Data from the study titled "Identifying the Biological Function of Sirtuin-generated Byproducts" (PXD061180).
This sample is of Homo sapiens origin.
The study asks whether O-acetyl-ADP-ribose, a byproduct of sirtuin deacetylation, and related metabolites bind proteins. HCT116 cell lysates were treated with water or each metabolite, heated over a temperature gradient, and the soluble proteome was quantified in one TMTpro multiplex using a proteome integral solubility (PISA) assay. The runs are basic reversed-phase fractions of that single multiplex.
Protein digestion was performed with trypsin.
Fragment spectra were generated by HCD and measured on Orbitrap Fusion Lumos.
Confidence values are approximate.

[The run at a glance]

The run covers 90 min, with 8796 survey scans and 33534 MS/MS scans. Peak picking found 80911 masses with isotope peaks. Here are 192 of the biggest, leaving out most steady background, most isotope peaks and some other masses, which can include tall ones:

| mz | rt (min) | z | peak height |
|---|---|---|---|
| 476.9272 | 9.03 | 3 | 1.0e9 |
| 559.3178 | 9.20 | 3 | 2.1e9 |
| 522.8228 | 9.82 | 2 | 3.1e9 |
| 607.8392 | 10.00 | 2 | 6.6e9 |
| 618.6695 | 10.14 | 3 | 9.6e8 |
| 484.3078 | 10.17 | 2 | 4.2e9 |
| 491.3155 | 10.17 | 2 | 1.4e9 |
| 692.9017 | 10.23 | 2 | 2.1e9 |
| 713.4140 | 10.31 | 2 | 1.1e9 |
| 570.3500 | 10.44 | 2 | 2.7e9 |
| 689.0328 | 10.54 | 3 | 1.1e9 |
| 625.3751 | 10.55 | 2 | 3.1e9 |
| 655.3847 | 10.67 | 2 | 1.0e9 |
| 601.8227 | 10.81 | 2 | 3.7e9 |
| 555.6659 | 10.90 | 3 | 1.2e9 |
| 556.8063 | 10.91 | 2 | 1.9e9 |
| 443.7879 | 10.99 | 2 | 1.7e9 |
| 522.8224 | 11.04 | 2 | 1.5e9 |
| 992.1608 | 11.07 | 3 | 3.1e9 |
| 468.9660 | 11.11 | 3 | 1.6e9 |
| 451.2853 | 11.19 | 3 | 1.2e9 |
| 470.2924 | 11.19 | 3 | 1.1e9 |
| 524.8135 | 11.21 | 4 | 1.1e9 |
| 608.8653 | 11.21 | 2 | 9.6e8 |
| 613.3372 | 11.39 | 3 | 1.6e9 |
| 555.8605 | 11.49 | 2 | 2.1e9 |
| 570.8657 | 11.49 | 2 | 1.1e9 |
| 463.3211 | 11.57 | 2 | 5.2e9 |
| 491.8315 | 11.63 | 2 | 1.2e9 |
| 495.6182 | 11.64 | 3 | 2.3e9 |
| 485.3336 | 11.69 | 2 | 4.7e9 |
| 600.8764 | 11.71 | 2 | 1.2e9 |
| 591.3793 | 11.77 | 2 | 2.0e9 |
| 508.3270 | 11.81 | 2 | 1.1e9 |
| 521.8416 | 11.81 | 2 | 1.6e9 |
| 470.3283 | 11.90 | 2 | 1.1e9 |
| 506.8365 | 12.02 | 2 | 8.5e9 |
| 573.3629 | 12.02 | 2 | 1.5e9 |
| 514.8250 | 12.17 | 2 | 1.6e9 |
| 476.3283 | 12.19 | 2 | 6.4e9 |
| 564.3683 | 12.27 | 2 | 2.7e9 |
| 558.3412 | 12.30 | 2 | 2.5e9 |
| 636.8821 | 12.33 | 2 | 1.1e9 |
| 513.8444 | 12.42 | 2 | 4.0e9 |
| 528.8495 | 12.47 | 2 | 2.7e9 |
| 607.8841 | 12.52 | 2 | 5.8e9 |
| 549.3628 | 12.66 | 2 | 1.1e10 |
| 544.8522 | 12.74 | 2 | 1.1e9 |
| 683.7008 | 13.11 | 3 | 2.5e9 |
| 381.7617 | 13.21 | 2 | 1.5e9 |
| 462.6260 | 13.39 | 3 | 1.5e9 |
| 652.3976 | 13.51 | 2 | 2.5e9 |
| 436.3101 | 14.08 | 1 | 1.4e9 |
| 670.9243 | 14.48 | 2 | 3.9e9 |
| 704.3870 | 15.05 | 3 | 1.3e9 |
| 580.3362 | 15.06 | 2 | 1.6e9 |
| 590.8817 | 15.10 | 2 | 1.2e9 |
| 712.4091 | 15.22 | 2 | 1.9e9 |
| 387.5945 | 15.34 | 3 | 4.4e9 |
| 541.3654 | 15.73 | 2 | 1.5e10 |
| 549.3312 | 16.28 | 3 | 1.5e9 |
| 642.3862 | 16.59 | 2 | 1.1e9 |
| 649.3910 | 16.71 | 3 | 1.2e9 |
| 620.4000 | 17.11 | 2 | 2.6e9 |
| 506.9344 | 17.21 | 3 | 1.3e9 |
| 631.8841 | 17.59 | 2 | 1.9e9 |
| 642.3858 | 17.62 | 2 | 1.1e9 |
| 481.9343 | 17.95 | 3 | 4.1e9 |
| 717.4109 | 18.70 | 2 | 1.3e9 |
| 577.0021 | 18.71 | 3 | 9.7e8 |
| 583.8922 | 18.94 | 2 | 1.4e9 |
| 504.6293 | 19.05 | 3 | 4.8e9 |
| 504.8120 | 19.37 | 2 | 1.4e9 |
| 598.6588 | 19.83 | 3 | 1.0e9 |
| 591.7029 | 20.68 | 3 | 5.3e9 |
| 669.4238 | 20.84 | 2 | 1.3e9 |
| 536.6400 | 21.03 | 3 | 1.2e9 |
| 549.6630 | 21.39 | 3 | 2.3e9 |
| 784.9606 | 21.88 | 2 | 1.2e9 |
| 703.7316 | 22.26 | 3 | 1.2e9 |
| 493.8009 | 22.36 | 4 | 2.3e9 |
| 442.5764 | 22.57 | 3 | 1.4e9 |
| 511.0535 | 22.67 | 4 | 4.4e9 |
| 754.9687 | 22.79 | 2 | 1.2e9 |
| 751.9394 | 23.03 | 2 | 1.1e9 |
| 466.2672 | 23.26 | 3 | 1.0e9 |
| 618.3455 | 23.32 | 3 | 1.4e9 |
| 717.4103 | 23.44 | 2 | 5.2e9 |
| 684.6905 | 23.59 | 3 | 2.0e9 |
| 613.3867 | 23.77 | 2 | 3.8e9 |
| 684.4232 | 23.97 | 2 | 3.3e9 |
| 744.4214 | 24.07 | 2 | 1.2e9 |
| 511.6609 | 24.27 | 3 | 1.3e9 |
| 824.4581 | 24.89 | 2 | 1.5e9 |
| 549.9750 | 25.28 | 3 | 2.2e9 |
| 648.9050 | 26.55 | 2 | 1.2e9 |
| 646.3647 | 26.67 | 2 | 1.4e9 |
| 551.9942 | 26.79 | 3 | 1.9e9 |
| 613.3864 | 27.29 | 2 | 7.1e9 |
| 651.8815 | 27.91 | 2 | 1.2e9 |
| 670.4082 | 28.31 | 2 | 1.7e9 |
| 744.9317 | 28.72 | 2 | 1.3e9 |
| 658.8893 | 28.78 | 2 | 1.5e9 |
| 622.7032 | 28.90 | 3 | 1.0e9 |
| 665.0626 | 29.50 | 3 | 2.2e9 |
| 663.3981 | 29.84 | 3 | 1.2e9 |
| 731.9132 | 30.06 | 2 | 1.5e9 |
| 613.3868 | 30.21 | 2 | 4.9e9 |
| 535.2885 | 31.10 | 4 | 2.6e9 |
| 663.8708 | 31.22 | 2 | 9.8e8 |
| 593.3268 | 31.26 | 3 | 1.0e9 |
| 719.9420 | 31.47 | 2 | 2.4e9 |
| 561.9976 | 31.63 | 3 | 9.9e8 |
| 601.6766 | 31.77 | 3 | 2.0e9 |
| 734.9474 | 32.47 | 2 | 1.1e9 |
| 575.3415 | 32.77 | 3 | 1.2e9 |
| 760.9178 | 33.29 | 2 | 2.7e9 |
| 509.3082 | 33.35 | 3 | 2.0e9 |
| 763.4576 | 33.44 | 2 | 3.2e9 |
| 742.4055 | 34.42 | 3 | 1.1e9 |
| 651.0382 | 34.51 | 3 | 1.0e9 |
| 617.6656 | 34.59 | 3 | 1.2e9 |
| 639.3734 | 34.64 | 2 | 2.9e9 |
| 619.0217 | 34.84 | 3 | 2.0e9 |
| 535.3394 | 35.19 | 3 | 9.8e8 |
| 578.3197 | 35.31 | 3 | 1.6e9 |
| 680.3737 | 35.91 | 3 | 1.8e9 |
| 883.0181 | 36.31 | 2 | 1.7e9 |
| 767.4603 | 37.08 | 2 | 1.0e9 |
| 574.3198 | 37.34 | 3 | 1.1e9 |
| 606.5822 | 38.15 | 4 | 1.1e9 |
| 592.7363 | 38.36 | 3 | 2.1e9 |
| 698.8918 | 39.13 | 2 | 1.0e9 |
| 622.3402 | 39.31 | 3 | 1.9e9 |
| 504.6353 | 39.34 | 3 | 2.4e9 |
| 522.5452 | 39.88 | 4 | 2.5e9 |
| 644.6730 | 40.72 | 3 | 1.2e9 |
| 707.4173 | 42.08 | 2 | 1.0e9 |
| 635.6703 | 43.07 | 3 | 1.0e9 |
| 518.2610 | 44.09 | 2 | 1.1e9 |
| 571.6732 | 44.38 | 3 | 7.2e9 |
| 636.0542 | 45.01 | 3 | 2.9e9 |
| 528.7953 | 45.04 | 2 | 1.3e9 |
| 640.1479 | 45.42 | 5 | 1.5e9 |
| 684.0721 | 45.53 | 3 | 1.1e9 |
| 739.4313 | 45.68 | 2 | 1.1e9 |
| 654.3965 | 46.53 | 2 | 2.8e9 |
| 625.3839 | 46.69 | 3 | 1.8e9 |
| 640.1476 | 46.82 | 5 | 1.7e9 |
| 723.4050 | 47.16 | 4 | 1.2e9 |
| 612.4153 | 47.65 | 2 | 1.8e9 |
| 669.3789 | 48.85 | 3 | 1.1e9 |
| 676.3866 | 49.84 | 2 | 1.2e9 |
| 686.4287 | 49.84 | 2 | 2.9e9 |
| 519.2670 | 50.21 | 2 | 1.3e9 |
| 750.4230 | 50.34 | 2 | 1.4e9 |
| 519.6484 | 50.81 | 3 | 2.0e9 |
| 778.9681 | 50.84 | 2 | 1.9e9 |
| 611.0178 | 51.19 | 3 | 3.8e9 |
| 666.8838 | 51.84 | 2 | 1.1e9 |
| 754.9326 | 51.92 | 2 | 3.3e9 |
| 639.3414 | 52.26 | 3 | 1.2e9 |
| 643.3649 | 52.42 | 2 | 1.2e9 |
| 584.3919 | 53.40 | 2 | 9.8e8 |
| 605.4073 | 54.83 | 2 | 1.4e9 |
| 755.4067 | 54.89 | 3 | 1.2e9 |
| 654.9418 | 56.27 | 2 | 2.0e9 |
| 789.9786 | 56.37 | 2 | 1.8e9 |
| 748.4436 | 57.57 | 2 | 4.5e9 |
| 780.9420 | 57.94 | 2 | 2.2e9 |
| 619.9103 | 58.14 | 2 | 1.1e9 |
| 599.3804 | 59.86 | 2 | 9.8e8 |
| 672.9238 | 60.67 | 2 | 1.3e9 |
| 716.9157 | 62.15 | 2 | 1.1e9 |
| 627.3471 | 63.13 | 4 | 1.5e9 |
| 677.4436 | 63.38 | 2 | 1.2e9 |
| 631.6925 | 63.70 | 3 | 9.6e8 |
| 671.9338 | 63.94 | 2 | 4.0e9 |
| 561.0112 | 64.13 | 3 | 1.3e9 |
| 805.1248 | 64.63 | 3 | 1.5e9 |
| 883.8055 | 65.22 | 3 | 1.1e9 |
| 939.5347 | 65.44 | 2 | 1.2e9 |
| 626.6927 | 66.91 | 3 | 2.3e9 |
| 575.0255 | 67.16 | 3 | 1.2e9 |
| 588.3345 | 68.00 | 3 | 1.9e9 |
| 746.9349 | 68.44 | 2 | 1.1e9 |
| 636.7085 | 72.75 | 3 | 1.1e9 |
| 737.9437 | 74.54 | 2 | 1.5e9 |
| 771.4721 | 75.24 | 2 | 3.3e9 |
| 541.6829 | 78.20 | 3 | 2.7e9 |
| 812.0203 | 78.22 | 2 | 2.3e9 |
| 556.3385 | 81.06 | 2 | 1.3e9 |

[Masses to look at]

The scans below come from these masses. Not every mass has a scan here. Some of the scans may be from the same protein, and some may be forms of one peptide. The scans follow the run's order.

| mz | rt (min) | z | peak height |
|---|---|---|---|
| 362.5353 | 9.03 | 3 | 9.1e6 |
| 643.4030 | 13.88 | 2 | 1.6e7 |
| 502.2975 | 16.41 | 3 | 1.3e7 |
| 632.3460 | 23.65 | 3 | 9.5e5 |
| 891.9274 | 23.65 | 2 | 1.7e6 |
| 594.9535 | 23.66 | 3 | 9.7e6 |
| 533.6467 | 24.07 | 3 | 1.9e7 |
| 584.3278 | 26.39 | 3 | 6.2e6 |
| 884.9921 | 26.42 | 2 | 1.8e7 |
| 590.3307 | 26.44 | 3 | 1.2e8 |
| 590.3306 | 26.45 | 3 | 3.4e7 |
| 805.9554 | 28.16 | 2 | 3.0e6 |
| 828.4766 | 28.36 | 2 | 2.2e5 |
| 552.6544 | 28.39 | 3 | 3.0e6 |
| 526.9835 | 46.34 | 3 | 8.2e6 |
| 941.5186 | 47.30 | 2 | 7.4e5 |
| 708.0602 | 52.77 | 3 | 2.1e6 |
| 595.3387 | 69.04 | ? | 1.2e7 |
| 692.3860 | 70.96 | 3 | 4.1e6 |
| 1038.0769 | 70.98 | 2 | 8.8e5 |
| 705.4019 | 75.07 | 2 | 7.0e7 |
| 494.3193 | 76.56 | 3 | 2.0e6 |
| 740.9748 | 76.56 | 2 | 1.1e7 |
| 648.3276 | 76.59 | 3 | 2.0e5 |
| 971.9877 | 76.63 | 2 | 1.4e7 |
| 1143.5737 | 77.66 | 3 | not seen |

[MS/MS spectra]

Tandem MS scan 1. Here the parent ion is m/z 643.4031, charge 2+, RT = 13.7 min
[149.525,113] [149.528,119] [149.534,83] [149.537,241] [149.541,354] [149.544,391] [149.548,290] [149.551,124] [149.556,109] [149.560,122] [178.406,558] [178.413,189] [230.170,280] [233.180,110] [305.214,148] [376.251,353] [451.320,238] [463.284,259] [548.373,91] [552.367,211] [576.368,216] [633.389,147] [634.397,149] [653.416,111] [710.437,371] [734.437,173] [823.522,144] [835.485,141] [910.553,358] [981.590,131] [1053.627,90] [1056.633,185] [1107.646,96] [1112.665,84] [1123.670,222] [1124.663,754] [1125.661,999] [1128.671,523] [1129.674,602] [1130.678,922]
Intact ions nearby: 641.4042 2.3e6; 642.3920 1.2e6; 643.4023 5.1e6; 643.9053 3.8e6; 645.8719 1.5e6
Identified fragments: 451.320 y1; 552.367 y2; 653.416 y3; 710.437 y4; 823.522 y5; 910.553 y6; 376.251 b1; 463.284 b2; 576.368 b3; 633.389 b4; 734.437 b5; 835.485 b6; 548.373 a3; 634.397 prec-18^2; 305.214 tag ion
Proposed sequence: (+304.21)-ASLGTTK(+304.21) 0.99
Source protein: CCR4-NOT transcription complex subunit 4 (CNOT4, O95628)

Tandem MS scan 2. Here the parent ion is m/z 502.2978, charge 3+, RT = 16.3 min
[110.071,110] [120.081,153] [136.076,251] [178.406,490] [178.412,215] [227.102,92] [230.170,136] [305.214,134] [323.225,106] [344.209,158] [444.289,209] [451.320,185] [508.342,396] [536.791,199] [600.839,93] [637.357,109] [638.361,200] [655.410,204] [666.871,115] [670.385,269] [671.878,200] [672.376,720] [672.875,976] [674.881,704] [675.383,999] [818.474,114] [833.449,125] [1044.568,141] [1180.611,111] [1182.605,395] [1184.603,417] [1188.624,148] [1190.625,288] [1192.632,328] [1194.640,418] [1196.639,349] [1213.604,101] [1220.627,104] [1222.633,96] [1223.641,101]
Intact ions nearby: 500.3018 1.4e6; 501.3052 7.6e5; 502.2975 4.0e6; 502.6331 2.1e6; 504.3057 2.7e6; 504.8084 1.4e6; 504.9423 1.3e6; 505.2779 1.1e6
Identified fragments: 451.320 y1; 508.342 y2; 655.410 y3; 818.474 y4; 1044.568 y6; 344.209 b3^2; 670.385 b3-17; 833.449 b4-17; 120.081 F immonium; 136.076 Y immonium; 305.214 tag ion
Proposed sequence: (+304.21)-RPEYFGK(+304.21) 0.99
Source protein: CCR4-NOT transcription complex subunit 4 (CNOT4, O95628)

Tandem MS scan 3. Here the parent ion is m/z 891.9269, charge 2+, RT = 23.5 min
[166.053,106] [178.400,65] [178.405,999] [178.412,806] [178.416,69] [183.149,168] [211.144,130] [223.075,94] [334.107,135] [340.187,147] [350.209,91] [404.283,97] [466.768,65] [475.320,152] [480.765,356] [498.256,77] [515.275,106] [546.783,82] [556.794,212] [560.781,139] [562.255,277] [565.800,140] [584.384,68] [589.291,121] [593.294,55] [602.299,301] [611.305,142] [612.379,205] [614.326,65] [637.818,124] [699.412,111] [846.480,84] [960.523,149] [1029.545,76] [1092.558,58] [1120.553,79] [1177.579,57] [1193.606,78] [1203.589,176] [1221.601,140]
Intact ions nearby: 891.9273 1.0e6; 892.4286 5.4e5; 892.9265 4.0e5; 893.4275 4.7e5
Identified fragments: 166.053 y1; 223.075 y2; 562.255 y5; 404.283 b1; 475.320 b2; 612.379 b3; 699.412 b4; 846.480 b5; 960.523 b6; 480.765 b6^2; 1120.553 b7; 560.781 b7^2; 1221.601 b8; 611.305 b8^2; 334.107 y3-18; 498.256 y5-64; 1203.589 b8-18; 602.299 b8-18^2; 584.384 a3; 1092.558 a7; 1193.606 a8; 183.149 int(PI-28); 211.144 int(PI); 340.187 int(PIE)
Proposed sequence: (+304.21)-VAHSFNC(+57.02)TPIEGM(+15.99) 0.99
Source protein: Proliferation-associated protein 2G4 (PA2G4, Q9UQ80)

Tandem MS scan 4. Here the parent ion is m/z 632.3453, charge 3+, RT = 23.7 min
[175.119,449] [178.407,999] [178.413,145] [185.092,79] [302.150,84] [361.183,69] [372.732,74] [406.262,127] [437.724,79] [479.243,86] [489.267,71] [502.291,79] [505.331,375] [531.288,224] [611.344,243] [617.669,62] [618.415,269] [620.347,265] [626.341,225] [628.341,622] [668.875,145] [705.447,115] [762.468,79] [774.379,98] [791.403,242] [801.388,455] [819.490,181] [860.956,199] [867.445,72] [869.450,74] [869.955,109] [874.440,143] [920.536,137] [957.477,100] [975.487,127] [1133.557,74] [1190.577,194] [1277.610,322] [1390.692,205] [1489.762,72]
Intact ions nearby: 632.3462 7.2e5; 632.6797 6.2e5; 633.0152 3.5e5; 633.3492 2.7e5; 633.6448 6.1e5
Identified fragments: no assignments
Proposed sequence: unassigned

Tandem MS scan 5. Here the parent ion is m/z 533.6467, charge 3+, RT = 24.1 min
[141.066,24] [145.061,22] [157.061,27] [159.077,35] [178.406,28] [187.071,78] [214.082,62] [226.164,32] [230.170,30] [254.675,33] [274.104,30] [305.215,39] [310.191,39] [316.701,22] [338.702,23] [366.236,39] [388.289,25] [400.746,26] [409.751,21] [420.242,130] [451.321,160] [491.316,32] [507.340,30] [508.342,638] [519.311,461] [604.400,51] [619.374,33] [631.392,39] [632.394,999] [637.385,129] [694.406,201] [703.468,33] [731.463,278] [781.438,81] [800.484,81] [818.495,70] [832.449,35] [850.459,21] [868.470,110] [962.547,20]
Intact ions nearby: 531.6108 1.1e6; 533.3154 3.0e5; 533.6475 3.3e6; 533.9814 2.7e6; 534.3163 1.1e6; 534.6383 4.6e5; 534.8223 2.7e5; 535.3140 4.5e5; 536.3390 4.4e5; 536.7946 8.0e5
Identified fragments: 451.321 y1; 226.164 y1^2; 508.342 y2; 254.675 y2^2; 637.385 y3; 694.406 y4; 781.438 y5; 868.470 y6; 420.242 b1; 519.311 b2; 632.394 b3; 731.463 b4; 818.495 b5; 962.547 b7; 619.374 y3-18; 310.191 y3-18^2; 338.702 y4-18^2; 850.459 y6-18; 800.484 b5-18; 491.316 a2; 604.400 a3; 703.468 a4; 145.061 int(SG); 159.077 int(GE-28); 187.071 int(GE); 274.104 int(SGE); 305.215 tag ion
Proposed sequence: (+304.21)-DVLVSSGEGK(+304.21) 0.99
Source protein: Proliferation-associated protein 2G4 (PA2G4, Q9UQ80)

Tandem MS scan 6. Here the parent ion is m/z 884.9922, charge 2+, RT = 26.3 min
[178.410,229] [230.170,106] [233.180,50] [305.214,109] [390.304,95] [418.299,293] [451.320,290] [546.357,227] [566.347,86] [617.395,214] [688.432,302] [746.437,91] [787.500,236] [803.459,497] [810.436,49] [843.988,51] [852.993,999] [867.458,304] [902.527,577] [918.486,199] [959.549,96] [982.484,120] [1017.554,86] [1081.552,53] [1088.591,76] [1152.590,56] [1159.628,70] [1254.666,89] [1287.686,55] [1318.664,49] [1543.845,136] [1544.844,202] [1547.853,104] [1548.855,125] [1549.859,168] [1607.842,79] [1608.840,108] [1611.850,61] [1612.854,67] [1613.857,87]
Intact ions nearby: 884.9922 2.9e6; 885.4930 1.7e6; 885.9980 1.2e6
Identified fragments: 451.320 y1; 566.347 y2; 810.436 y4; 867.458 y5; 982.484 y6; 1081.552 y7; 1152.590 y8; 418.299 b1; 546.357 b2; 617.395 b3; 688.432 b4; 787.500 b5; 902.527 b6; 959.549 b7; 1318.664 b10; 746.437 y4-64; 803.459 y5-64; 918.486 y6-64; 1017.554 y7-64; 1088.591 y8-64; 1159.628 y9-64; 1287.686 y10-64; 1254.666 b10-64; 390.304 a1; 852.993 prec-64^2; 305.214 tag ion
Proposed sequence: (+304.21)-LQAAVDGPM(+15.99)DK(+304.21) 0.99
Source protein: B-cell receptor-associated protein 31 (BCAP31, P51572)

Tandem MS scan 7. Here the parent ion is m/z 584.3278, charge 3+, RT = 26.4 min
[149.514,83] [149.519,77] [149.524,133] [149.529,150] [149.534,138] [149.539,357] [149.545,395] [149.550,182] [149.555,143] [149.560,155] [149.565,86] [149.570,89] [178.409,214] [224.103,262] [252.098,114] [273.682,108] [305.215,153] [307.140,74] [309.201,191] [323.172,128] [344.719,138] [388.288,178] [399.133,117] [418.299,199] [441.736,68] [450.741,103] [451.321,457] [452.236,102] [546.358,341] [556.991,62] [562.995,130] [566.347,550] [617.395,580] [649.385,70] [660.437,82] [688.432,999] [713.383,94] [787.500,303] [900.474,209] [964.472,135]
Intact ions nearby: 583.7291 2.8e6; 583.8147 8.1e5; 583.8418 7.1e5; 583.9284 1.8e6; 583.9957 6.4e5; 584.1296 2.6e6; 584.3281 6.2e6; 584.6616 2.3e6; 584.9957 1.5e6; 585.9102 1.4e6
Compared with scan 6, this peptide measures about 18.01 Da lighter. Recurring here: scan 6's b1, b2, b3, b4, b5, y1 and y2. Shifted by that mass: scan 6's y6 to 964.472.
Identified fragments: 451.321 y1; 566.347 y2; 713.383 y3; 964.472 y6; 418.299 b1; 546.358 b2; 617.395 b3; 688.432 b4; 787.500 b5; 649.385 y3-64; 900.474 y6-64; 660.437 a4; 562.995 prec-64^3; 252.098 int(D(-18.01)GP); 399.133 int(D(-18.01)GPM(+15.99)); 305.215 tag ion
Proposed sequence: (+304.21)-LQAAVD(-18.01)GPM(+15.99)DK(+304.21) 0.85; else something else 0.15
Source protein: B-cell receptor-associated protein 31 (BCAP31, P51572)

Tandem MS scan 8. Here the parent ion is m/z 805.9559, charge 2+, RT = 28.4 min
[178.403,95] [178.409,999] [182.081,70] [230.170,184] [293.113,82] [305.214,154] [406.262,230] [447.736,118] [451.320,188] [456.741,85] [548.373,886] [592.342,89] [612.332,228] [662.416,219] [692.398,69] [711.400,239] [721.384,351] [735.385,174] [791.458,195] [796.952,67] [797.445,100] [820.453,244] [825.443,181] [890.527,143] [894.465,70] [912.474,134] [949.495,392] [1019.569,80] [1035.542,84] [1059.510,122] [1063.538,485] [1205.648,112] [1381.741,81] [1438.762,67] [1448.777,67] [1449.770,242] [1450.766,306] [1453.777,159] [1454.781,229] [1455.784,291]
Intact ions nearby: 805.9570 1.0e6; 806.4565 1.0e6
Identified fragments: 451.320 y1; 548.373 y2; 662.416 y3; 791.458 y4; 890.527 y5; 1019.569 y6; 1205.648 y7; 406.262 b1; 592.342 b2; 721.384 b3; 820.453 b4; 949.495 b5; 1063.538 b6; 1035.542 a6; 796.952 prec-18^2; 797.445 prec-17^2; 305.214 tag ion
Proposed sequence: (+304.21)-TWEVENPK(+304.21) 0.99
Source protein: WD repeat-containing protein 70 (WDR70, Q9NW82)

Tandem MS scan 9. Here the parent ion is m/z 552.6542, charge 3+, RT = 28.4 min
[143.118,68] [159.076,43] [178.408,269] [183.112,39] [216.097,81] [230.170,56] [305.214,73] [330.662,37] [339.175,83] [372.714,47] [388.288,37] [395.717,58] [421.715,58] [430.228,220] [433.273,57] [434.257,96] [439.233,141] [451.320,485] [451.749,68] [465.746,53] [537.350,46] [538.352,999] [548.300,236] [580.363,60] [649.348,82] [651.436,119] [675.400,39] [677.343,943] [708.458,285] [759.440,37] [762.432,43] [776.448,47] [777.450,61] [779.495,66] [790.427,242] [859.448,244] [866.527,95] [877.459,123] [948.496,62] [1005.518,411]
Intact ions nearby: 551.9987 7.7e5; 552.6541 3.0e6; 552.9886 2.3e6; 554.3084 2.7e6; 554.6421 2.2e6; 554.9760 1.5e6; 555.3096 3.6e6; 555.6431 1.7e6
Identified fragments: 451.320 y1; 538.352 y2; 651.436 y3; 708.458 y4; 779.495 y5; 866.527 y6; 434.257 b1; 548.300 b2; 677.343 b3; 790.427 b4; 877.459 b5; 948.496 b6; 1005.518 b7; 859.448 b5-18; 649.348 a3; 762.432 a4; 159.076 int(SA); 216.097 int(SAG); 305.214 tag ion
Proposed sequence: (+304.21)-ENELSAGLSK(+304.21) 0.99
Source protein: Geminin (GMNN, O75496)

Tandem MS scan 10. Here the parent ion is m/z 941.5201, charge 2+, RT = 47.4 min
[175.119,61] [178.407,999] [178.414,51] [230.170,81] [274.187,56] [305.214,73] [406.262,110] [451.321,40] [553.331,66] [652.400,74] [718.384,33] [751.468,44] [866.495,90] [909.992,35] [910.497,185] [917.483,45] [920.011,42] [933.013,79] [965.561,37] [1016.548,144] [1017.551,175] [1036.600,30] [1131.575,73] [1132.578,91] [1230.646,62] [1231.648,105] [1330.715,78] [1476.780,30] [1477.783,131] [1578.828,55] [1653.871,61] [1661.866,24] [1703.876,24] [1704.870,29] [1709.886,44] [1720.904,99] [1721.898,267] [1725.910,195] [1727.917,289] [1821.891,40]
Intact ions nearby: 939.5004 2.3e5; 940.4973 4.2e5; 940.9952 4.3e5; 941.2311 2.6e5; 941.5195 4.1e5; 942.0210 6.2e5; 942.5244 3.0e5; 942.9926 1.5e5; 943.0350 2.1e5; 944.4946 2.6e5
Identified fragments: 175.119 y1; 718.384 y7; 917.483 y9; 1016.548 y10; 1131.575 y11; 1230.646 y12; 1476.780 y14; 406.262 b1; 553.331 b2; 652.400 b3; 751.468 b4; 866.495 b5; 965.561 b6; 1036.600 b7; 933.013 prec-17^2; 305.214 tag ion; 1017.551 y10 isotope; 1132.578 y11 isotope
Proposed sequence: (+304.21)-TFVVDVAQGTQVTGR 0.99
Source protein: Proliferation-associated protein 2G4 (PA2G4, Q9UQ80)

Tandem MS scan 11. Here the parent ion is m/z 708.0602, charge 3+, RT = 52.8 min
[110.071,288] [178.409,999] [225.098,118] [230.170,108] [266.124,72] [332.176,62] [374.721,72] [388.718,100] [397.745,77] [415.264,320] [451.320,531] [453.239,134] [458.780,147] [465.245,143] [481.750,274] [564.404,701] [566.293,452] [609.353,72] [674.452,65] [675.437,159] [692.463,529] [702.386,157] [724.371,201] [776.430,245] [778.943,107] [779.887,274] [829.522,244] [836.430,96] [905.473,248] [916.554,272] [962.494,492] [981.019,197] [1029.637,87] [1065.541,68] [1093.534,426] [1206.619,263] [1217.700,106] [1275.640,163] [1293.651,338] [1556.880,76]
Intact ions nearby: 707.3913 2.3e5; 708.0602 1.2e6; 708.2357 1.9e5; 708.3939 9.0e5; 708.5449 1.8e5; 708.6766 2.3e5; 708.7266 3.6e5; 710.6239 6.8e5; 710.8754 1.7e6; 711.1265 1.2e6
Identified fragments: 451.320 y1; 564.404 y2; 692.463 y3; 829.522 y4; 415.264 y4^2; 916.554 y5; 458.780 y5^2; 1029.637 y6; 1217.700 y8; 609.353 y8^2; 1556.880 y11; 778.943 y11^2; 465.245 b1; 566.293 b2; 776.430 b4; 905.473 b5; 962.494 b6; 1093.534 b7; 1206.619 b8; 1293.651 b9; 779.887 b11^2; 836.430 b12^2; 674.452 y3-18; 675.437 y3-17; 1275.640 b9-18; 1065.541 a7; 702.386 prec-17^3; 225.098 int(SH); 266.124 int(HQ); 110.071 H immonium
Proposed sequence: (+304.21)-C(+57.02)TPIEGMLSHQLK(+304.21) 0.99
Source protein: Proliferation-associated protein 2G4 (PA2G4, Q9UQ80)

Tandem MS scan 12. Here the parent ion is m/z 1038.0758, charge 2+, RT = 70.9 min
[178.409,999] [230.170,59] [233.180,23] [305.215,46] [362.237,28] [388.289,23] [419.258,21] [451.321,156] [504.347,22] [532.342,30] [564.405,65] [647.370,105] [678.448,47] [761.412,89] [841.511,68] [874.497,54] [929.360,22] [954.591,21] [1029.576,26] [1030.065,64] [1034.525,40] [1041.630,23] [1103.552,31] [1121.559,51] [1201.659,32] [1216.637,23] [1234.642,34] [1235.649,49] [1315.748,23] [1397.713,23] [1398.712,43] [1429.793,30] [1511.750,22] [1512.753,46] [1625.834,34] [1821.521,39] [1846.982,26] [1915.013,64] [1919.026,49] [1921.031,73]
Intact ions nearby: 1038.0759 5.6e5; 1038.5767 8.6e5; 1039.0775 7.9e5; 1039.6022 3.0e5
Identified fragments: 451.321 y1; 564.405 y2; 678.448 y3; 841.511 y4; 954.591 y5; 1041.630 y6; 1201.659 y7; 362.237 b1; 419.258 b2; 532.342 b3; 647.370 b4; 761.412 b5; 874.497 b6; 1034.525 b7; 1121.559 b8; 1234.642 b9; 1397.713 b10; 1511.750 b11; 1103.552 b8-18; 1216.637 b9-18; 504.347 a3; 305.215 tag ion; 1235.649 b9 isotope
Proposed sequence: (+304.21)-GGLDNIC(+57.02)SIYNLK(+304.21) 0.99
Source protein: Guanine nucleotide-binding protein G(I)/G(S)/G(T) subunit beta-1 (GNB1, P62873) (or a close relative)

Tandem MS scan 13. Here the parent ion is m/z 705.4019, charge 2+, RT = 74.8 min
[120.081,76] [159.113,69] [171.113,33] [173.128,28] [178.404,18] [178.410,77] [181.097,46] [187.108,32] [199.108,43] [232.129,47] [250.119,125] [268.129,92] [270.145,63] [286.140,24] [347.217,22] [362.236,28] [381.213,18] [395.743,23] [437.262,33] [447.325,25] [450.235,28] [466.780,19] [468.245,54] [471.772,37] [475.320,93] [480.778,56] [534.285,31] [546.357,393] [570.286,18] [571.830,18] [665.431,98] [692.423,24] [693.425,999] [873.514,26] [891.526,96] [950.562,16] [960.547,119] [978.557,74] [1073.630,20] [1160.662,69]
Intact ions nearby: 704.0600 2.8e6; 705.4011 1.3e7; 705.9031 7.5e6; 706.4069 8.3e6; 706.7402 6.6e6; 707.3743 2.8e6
Identified fragments: 232.129 y2; 362.236 b1; 475.320 b2; 546.357 b3; 693.425 b4; 891.526 b6; 978.557 b7; 873.514 b6-18; 960.547 b7-18; 1073.630 b8-18; 1160.662 b9-18; 447.325 a2; 665.431 a4; 950.562 a7; 159.113 int(SV-28); 171.113 int(PT-28); 181.097 int(PT-18); 187.108 int(SV); 199.108 int(PT); 268.129 int(PTS-18); 286.140 int(PTS); 120.081 F immonium
Proposed sequence: (+304.21)-GIAFPTSISVN 0.99
Source protein: Proliferation-associated protein 2G4 (PA2G4, Q9UQ80)

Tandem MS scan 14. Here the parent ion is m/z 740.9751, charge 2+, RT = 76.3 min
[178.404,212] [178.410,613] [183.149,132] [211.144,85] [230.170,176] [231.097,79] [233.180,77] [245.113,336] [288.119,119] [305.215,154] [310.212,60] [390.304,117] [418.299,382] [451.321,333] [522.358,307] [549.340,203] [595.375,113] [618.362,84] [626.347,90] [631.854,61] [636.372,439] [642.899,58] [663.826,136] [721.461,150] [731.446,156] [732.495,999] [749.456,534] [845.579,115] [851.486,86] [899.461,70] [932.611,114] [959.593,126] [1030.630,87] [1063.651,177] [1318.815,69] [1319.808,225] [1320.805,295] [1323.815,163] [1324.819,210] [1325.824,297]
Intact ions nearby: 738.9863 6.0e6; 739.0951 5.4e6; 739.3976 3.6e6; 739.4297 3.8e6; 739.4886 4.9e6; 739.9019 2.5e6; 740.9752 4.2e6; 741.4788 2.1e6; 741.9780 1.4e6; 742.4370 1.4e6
Identified fragments: 451.321 y1; 522.358 y2; 732.495 y4; 845.579 y5; 932.611 y6; 1063.651 y7; 418.299 b1; 549.340 b2; 636.372 b3; 749.456 b4; 959.593 b6; 1030.630 b7; 618.362 b3-18; 731.446 b4-18; 390.304 a1; 721.461 a4; 183.149 int(LP-28); 211.144 int(LP); 305.215 tag ion
Proposed sequence: (+304.21)-LMSLPIAK(+304.21) 0.99
Source protein: Bombesin receptor-activated protein C6orf89 (C6orf89, Q6UWU4)

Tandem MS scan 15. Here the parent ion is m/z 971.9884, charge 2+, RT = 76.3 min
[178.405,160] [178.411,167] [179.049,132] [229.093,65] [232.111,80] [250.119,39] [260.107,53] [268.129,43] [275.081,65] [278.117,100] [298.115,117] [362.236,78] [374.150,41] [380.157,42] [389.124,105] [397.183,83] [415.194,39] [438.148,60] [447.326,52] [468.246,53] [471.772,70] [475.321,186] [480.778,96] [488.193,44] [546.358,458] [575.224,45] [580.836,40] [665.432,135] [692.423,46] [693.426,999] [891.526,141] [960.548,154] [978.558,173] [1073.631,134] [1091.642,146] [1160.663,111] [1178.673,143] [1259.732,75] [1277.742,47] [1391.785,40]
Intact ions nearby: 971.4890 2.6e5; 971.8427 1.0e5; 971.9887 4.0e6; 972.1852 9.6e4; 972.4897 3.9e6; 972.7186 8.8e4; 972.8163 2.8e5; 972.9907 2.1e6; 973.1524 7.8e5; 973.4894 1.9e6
Relative to scan 13, this peptide measures about 533.17 Da heavier. Recurring here: scan 13's b1, b2, b3, b4, b6 and b7.
Identified fragments: 179.049 y1; 278.117 y2; 438.148 y3; 362.236 b1; 475.321 b2; 546.358 b3; 693.426 b4; 891.526 b6; 978.558 b7; 1091.642 b8; 1178.673 b9; 1277.742 b10; 1391.785 b11; 260.107 y2-18; 960.548 b7-18; 1073.631 b8-18; 1160.663 b9-18; 1259.732 b10-18; 447.326 a2; 665.432 a4; 229.093 int(NN); 275.081 int(NC(+57.02)); 374.150 int(NC(+57.02)V); 389.124 int(NNC(+57.02)); 415.194 int(SVNN); 488.193 int(VNNC(+57.02))
Proposed sequence: (+304.21)-GIAFPTSISVNNC(+57.02)VC(+57.02) 0.99
Source protein: Proliferation-associated protein 2G4 (PA2G4, Q9UQ80)

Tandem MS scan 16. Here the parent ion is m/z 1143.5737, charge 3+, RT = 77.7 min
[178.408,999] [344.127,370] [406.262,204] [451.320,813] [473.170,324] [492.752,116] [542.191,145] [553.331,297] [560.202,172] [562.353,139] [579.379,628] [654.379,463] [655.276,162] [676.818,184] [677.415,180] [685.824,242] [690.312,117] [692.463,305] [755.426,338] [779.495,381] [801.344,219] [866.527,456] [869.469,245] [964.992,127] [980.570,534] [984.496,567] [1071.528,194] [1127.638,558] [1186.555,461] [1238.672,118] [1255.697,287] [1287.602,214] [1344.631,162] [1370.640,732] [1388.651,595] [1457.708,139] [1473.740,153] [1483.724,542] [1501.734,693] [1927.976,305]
Identified fragments: 451.320 y1; 579.379 y2; 692.463 y3; 779.495 y4; 866.527 y5; 980.570 y6; 1127.638 y7; 1255.697 y8; 1927.976 y14; 406.262 b1; 553.331 b2; 654.379 b3; 755.426 b4; 869.469 b5; 984.496 b6; 1071.528 b7; 1186.555 b8; 1287.602 b9; 1388.651 b10; 1501.734 b11; 562.353 y2-17; 1238.672 y8-17; 1370.640 b10-18; 1483.724 b11-18; 1473.740 a11; 344.127 int(PMD); 473.170 int(PMDE); 560.202 int(PMDES)
Proposed sequence: (+304.21)-TFTTNDSDTTIPMDESLQFNSSLQK(+304.21) 0.99
Source protein: Golgi SNAP receptor complex member 2 (GOSR2, O14653)

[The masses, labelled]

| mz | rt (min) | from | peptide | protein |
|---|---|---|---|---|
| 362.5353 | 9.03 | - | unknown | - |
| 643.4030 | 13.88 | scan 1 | (+304.21)-ASLGTTK(+304.21) | CNOT4 |
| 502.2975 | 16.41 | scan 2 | (+304.21)-RPEYFGK(+304.21) | CNOT4 |
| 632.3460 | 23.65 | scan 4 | unknown | - |
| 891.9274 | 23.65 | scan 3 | (+304.21)-VAHSFNC(+57.02)TPIEGM(+15.99) | PA2G4 |
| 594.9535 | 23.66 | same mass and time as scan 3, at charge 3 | (+304.21)-VAHSFNC(+57.02)TPIEGM(+15.99) | PA2G4 |
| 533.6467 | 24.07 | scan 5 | (+304.21)-DVLVSSGEGK(+304.21) | PA2G4 |
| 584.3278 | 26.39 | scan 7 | (+304.21)-LQAAVD(-18.01)GPM(+15.99)DK(+304.21) | BCAP31 |
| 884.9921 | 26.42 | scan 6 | (+304.21)-LQAAVDGPM(+15.99)DK(+304.21) | BCAP31 |
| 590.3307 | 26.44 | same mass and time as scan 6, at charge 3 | (+304.21)-LQAAVDGPM(+15.99)DK(+304.21) | BCAP31 |
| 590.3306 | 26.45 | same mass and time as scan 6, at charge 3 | (+304.21)-LQAAVDGPM(+15.99)DK(+304.21) | BCAP31 |
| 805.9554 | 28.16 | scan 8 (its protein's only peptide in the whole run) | (+304.21)-TWEVENPK(+304.21) | WDR70 (rests on one peptide) |
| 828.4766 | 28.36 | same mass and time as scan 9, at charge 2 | (+304.21)-ENELSAGLSK(+304.21) | GMNN |
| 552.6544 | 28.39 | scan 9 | (+304.21)-ENELSAGLSK(+304.21) | GMNN |
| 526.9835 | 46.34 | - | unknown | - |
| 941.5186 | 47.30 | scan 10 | (+304.21)-TFVVDVAQGTQVTGR | PA2G4 |
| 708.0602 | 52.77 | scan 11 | (+304.21)-C(+57.02)TPIEGMLSHQLK(+304.21) | PA2G4 |
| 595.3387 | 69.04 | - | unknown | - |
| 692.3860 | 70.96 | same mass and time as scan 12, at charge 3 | (+304.21)-GGLDNIC(+57.02)SIYNLK(+304.21) | GNB1 (or a close relative) |
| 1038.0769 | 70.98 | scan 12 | (+304.21)-GGLDNIC(+57.02)SIYNLK(+304.21) | GNB1 (or a close relative) |
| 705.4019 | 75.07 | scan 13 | (+304.21)-GIAFPTSISVN | PA2G4 |
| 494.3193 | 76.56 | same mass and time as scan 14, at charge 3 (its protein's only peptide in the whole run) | (+304.21)-LMSLPIAK(+304.21) | C6orf89 (rests on one peptide) |
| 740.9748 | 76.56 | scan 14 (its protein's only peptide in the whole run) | (+304.21)-LMSLPIAK(+304.21) | C6orf89 (rests on one peptide) |
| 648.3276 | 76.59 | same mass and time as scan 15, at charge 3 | (+304.21)-GIAFPTSISVNNC(+57.02)VC(+57.02) | PA2G4 |
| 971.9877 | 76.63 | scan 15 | (+304.21)-GIAFPTSISVNNC(+57.02)VC(+57.02) | PA2G4 |
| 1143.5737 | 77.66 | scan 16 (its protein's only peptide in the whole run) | (+304.21)-TFTTNDSDTTIPMDESLQFNSSLQK(+304.21) | GOSR2 (rests on one peptide) |

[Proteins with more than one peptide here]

- Scans 1 and 2: 2 peptides of CCR4-NOT transcription complex subunit 4 (CNOT4, O95628). These scans cover residues 128-134 and 188-194 of its 575 residues.
- Scans 3, 5, 10, 11, 13 and 15: 6 peptides of Proliferation-associated protein 2G4 (PA2G4, Q9UQ80). These scans cover residues 73-87, 124-138, 173-191 and 227-236 of its 394 residues.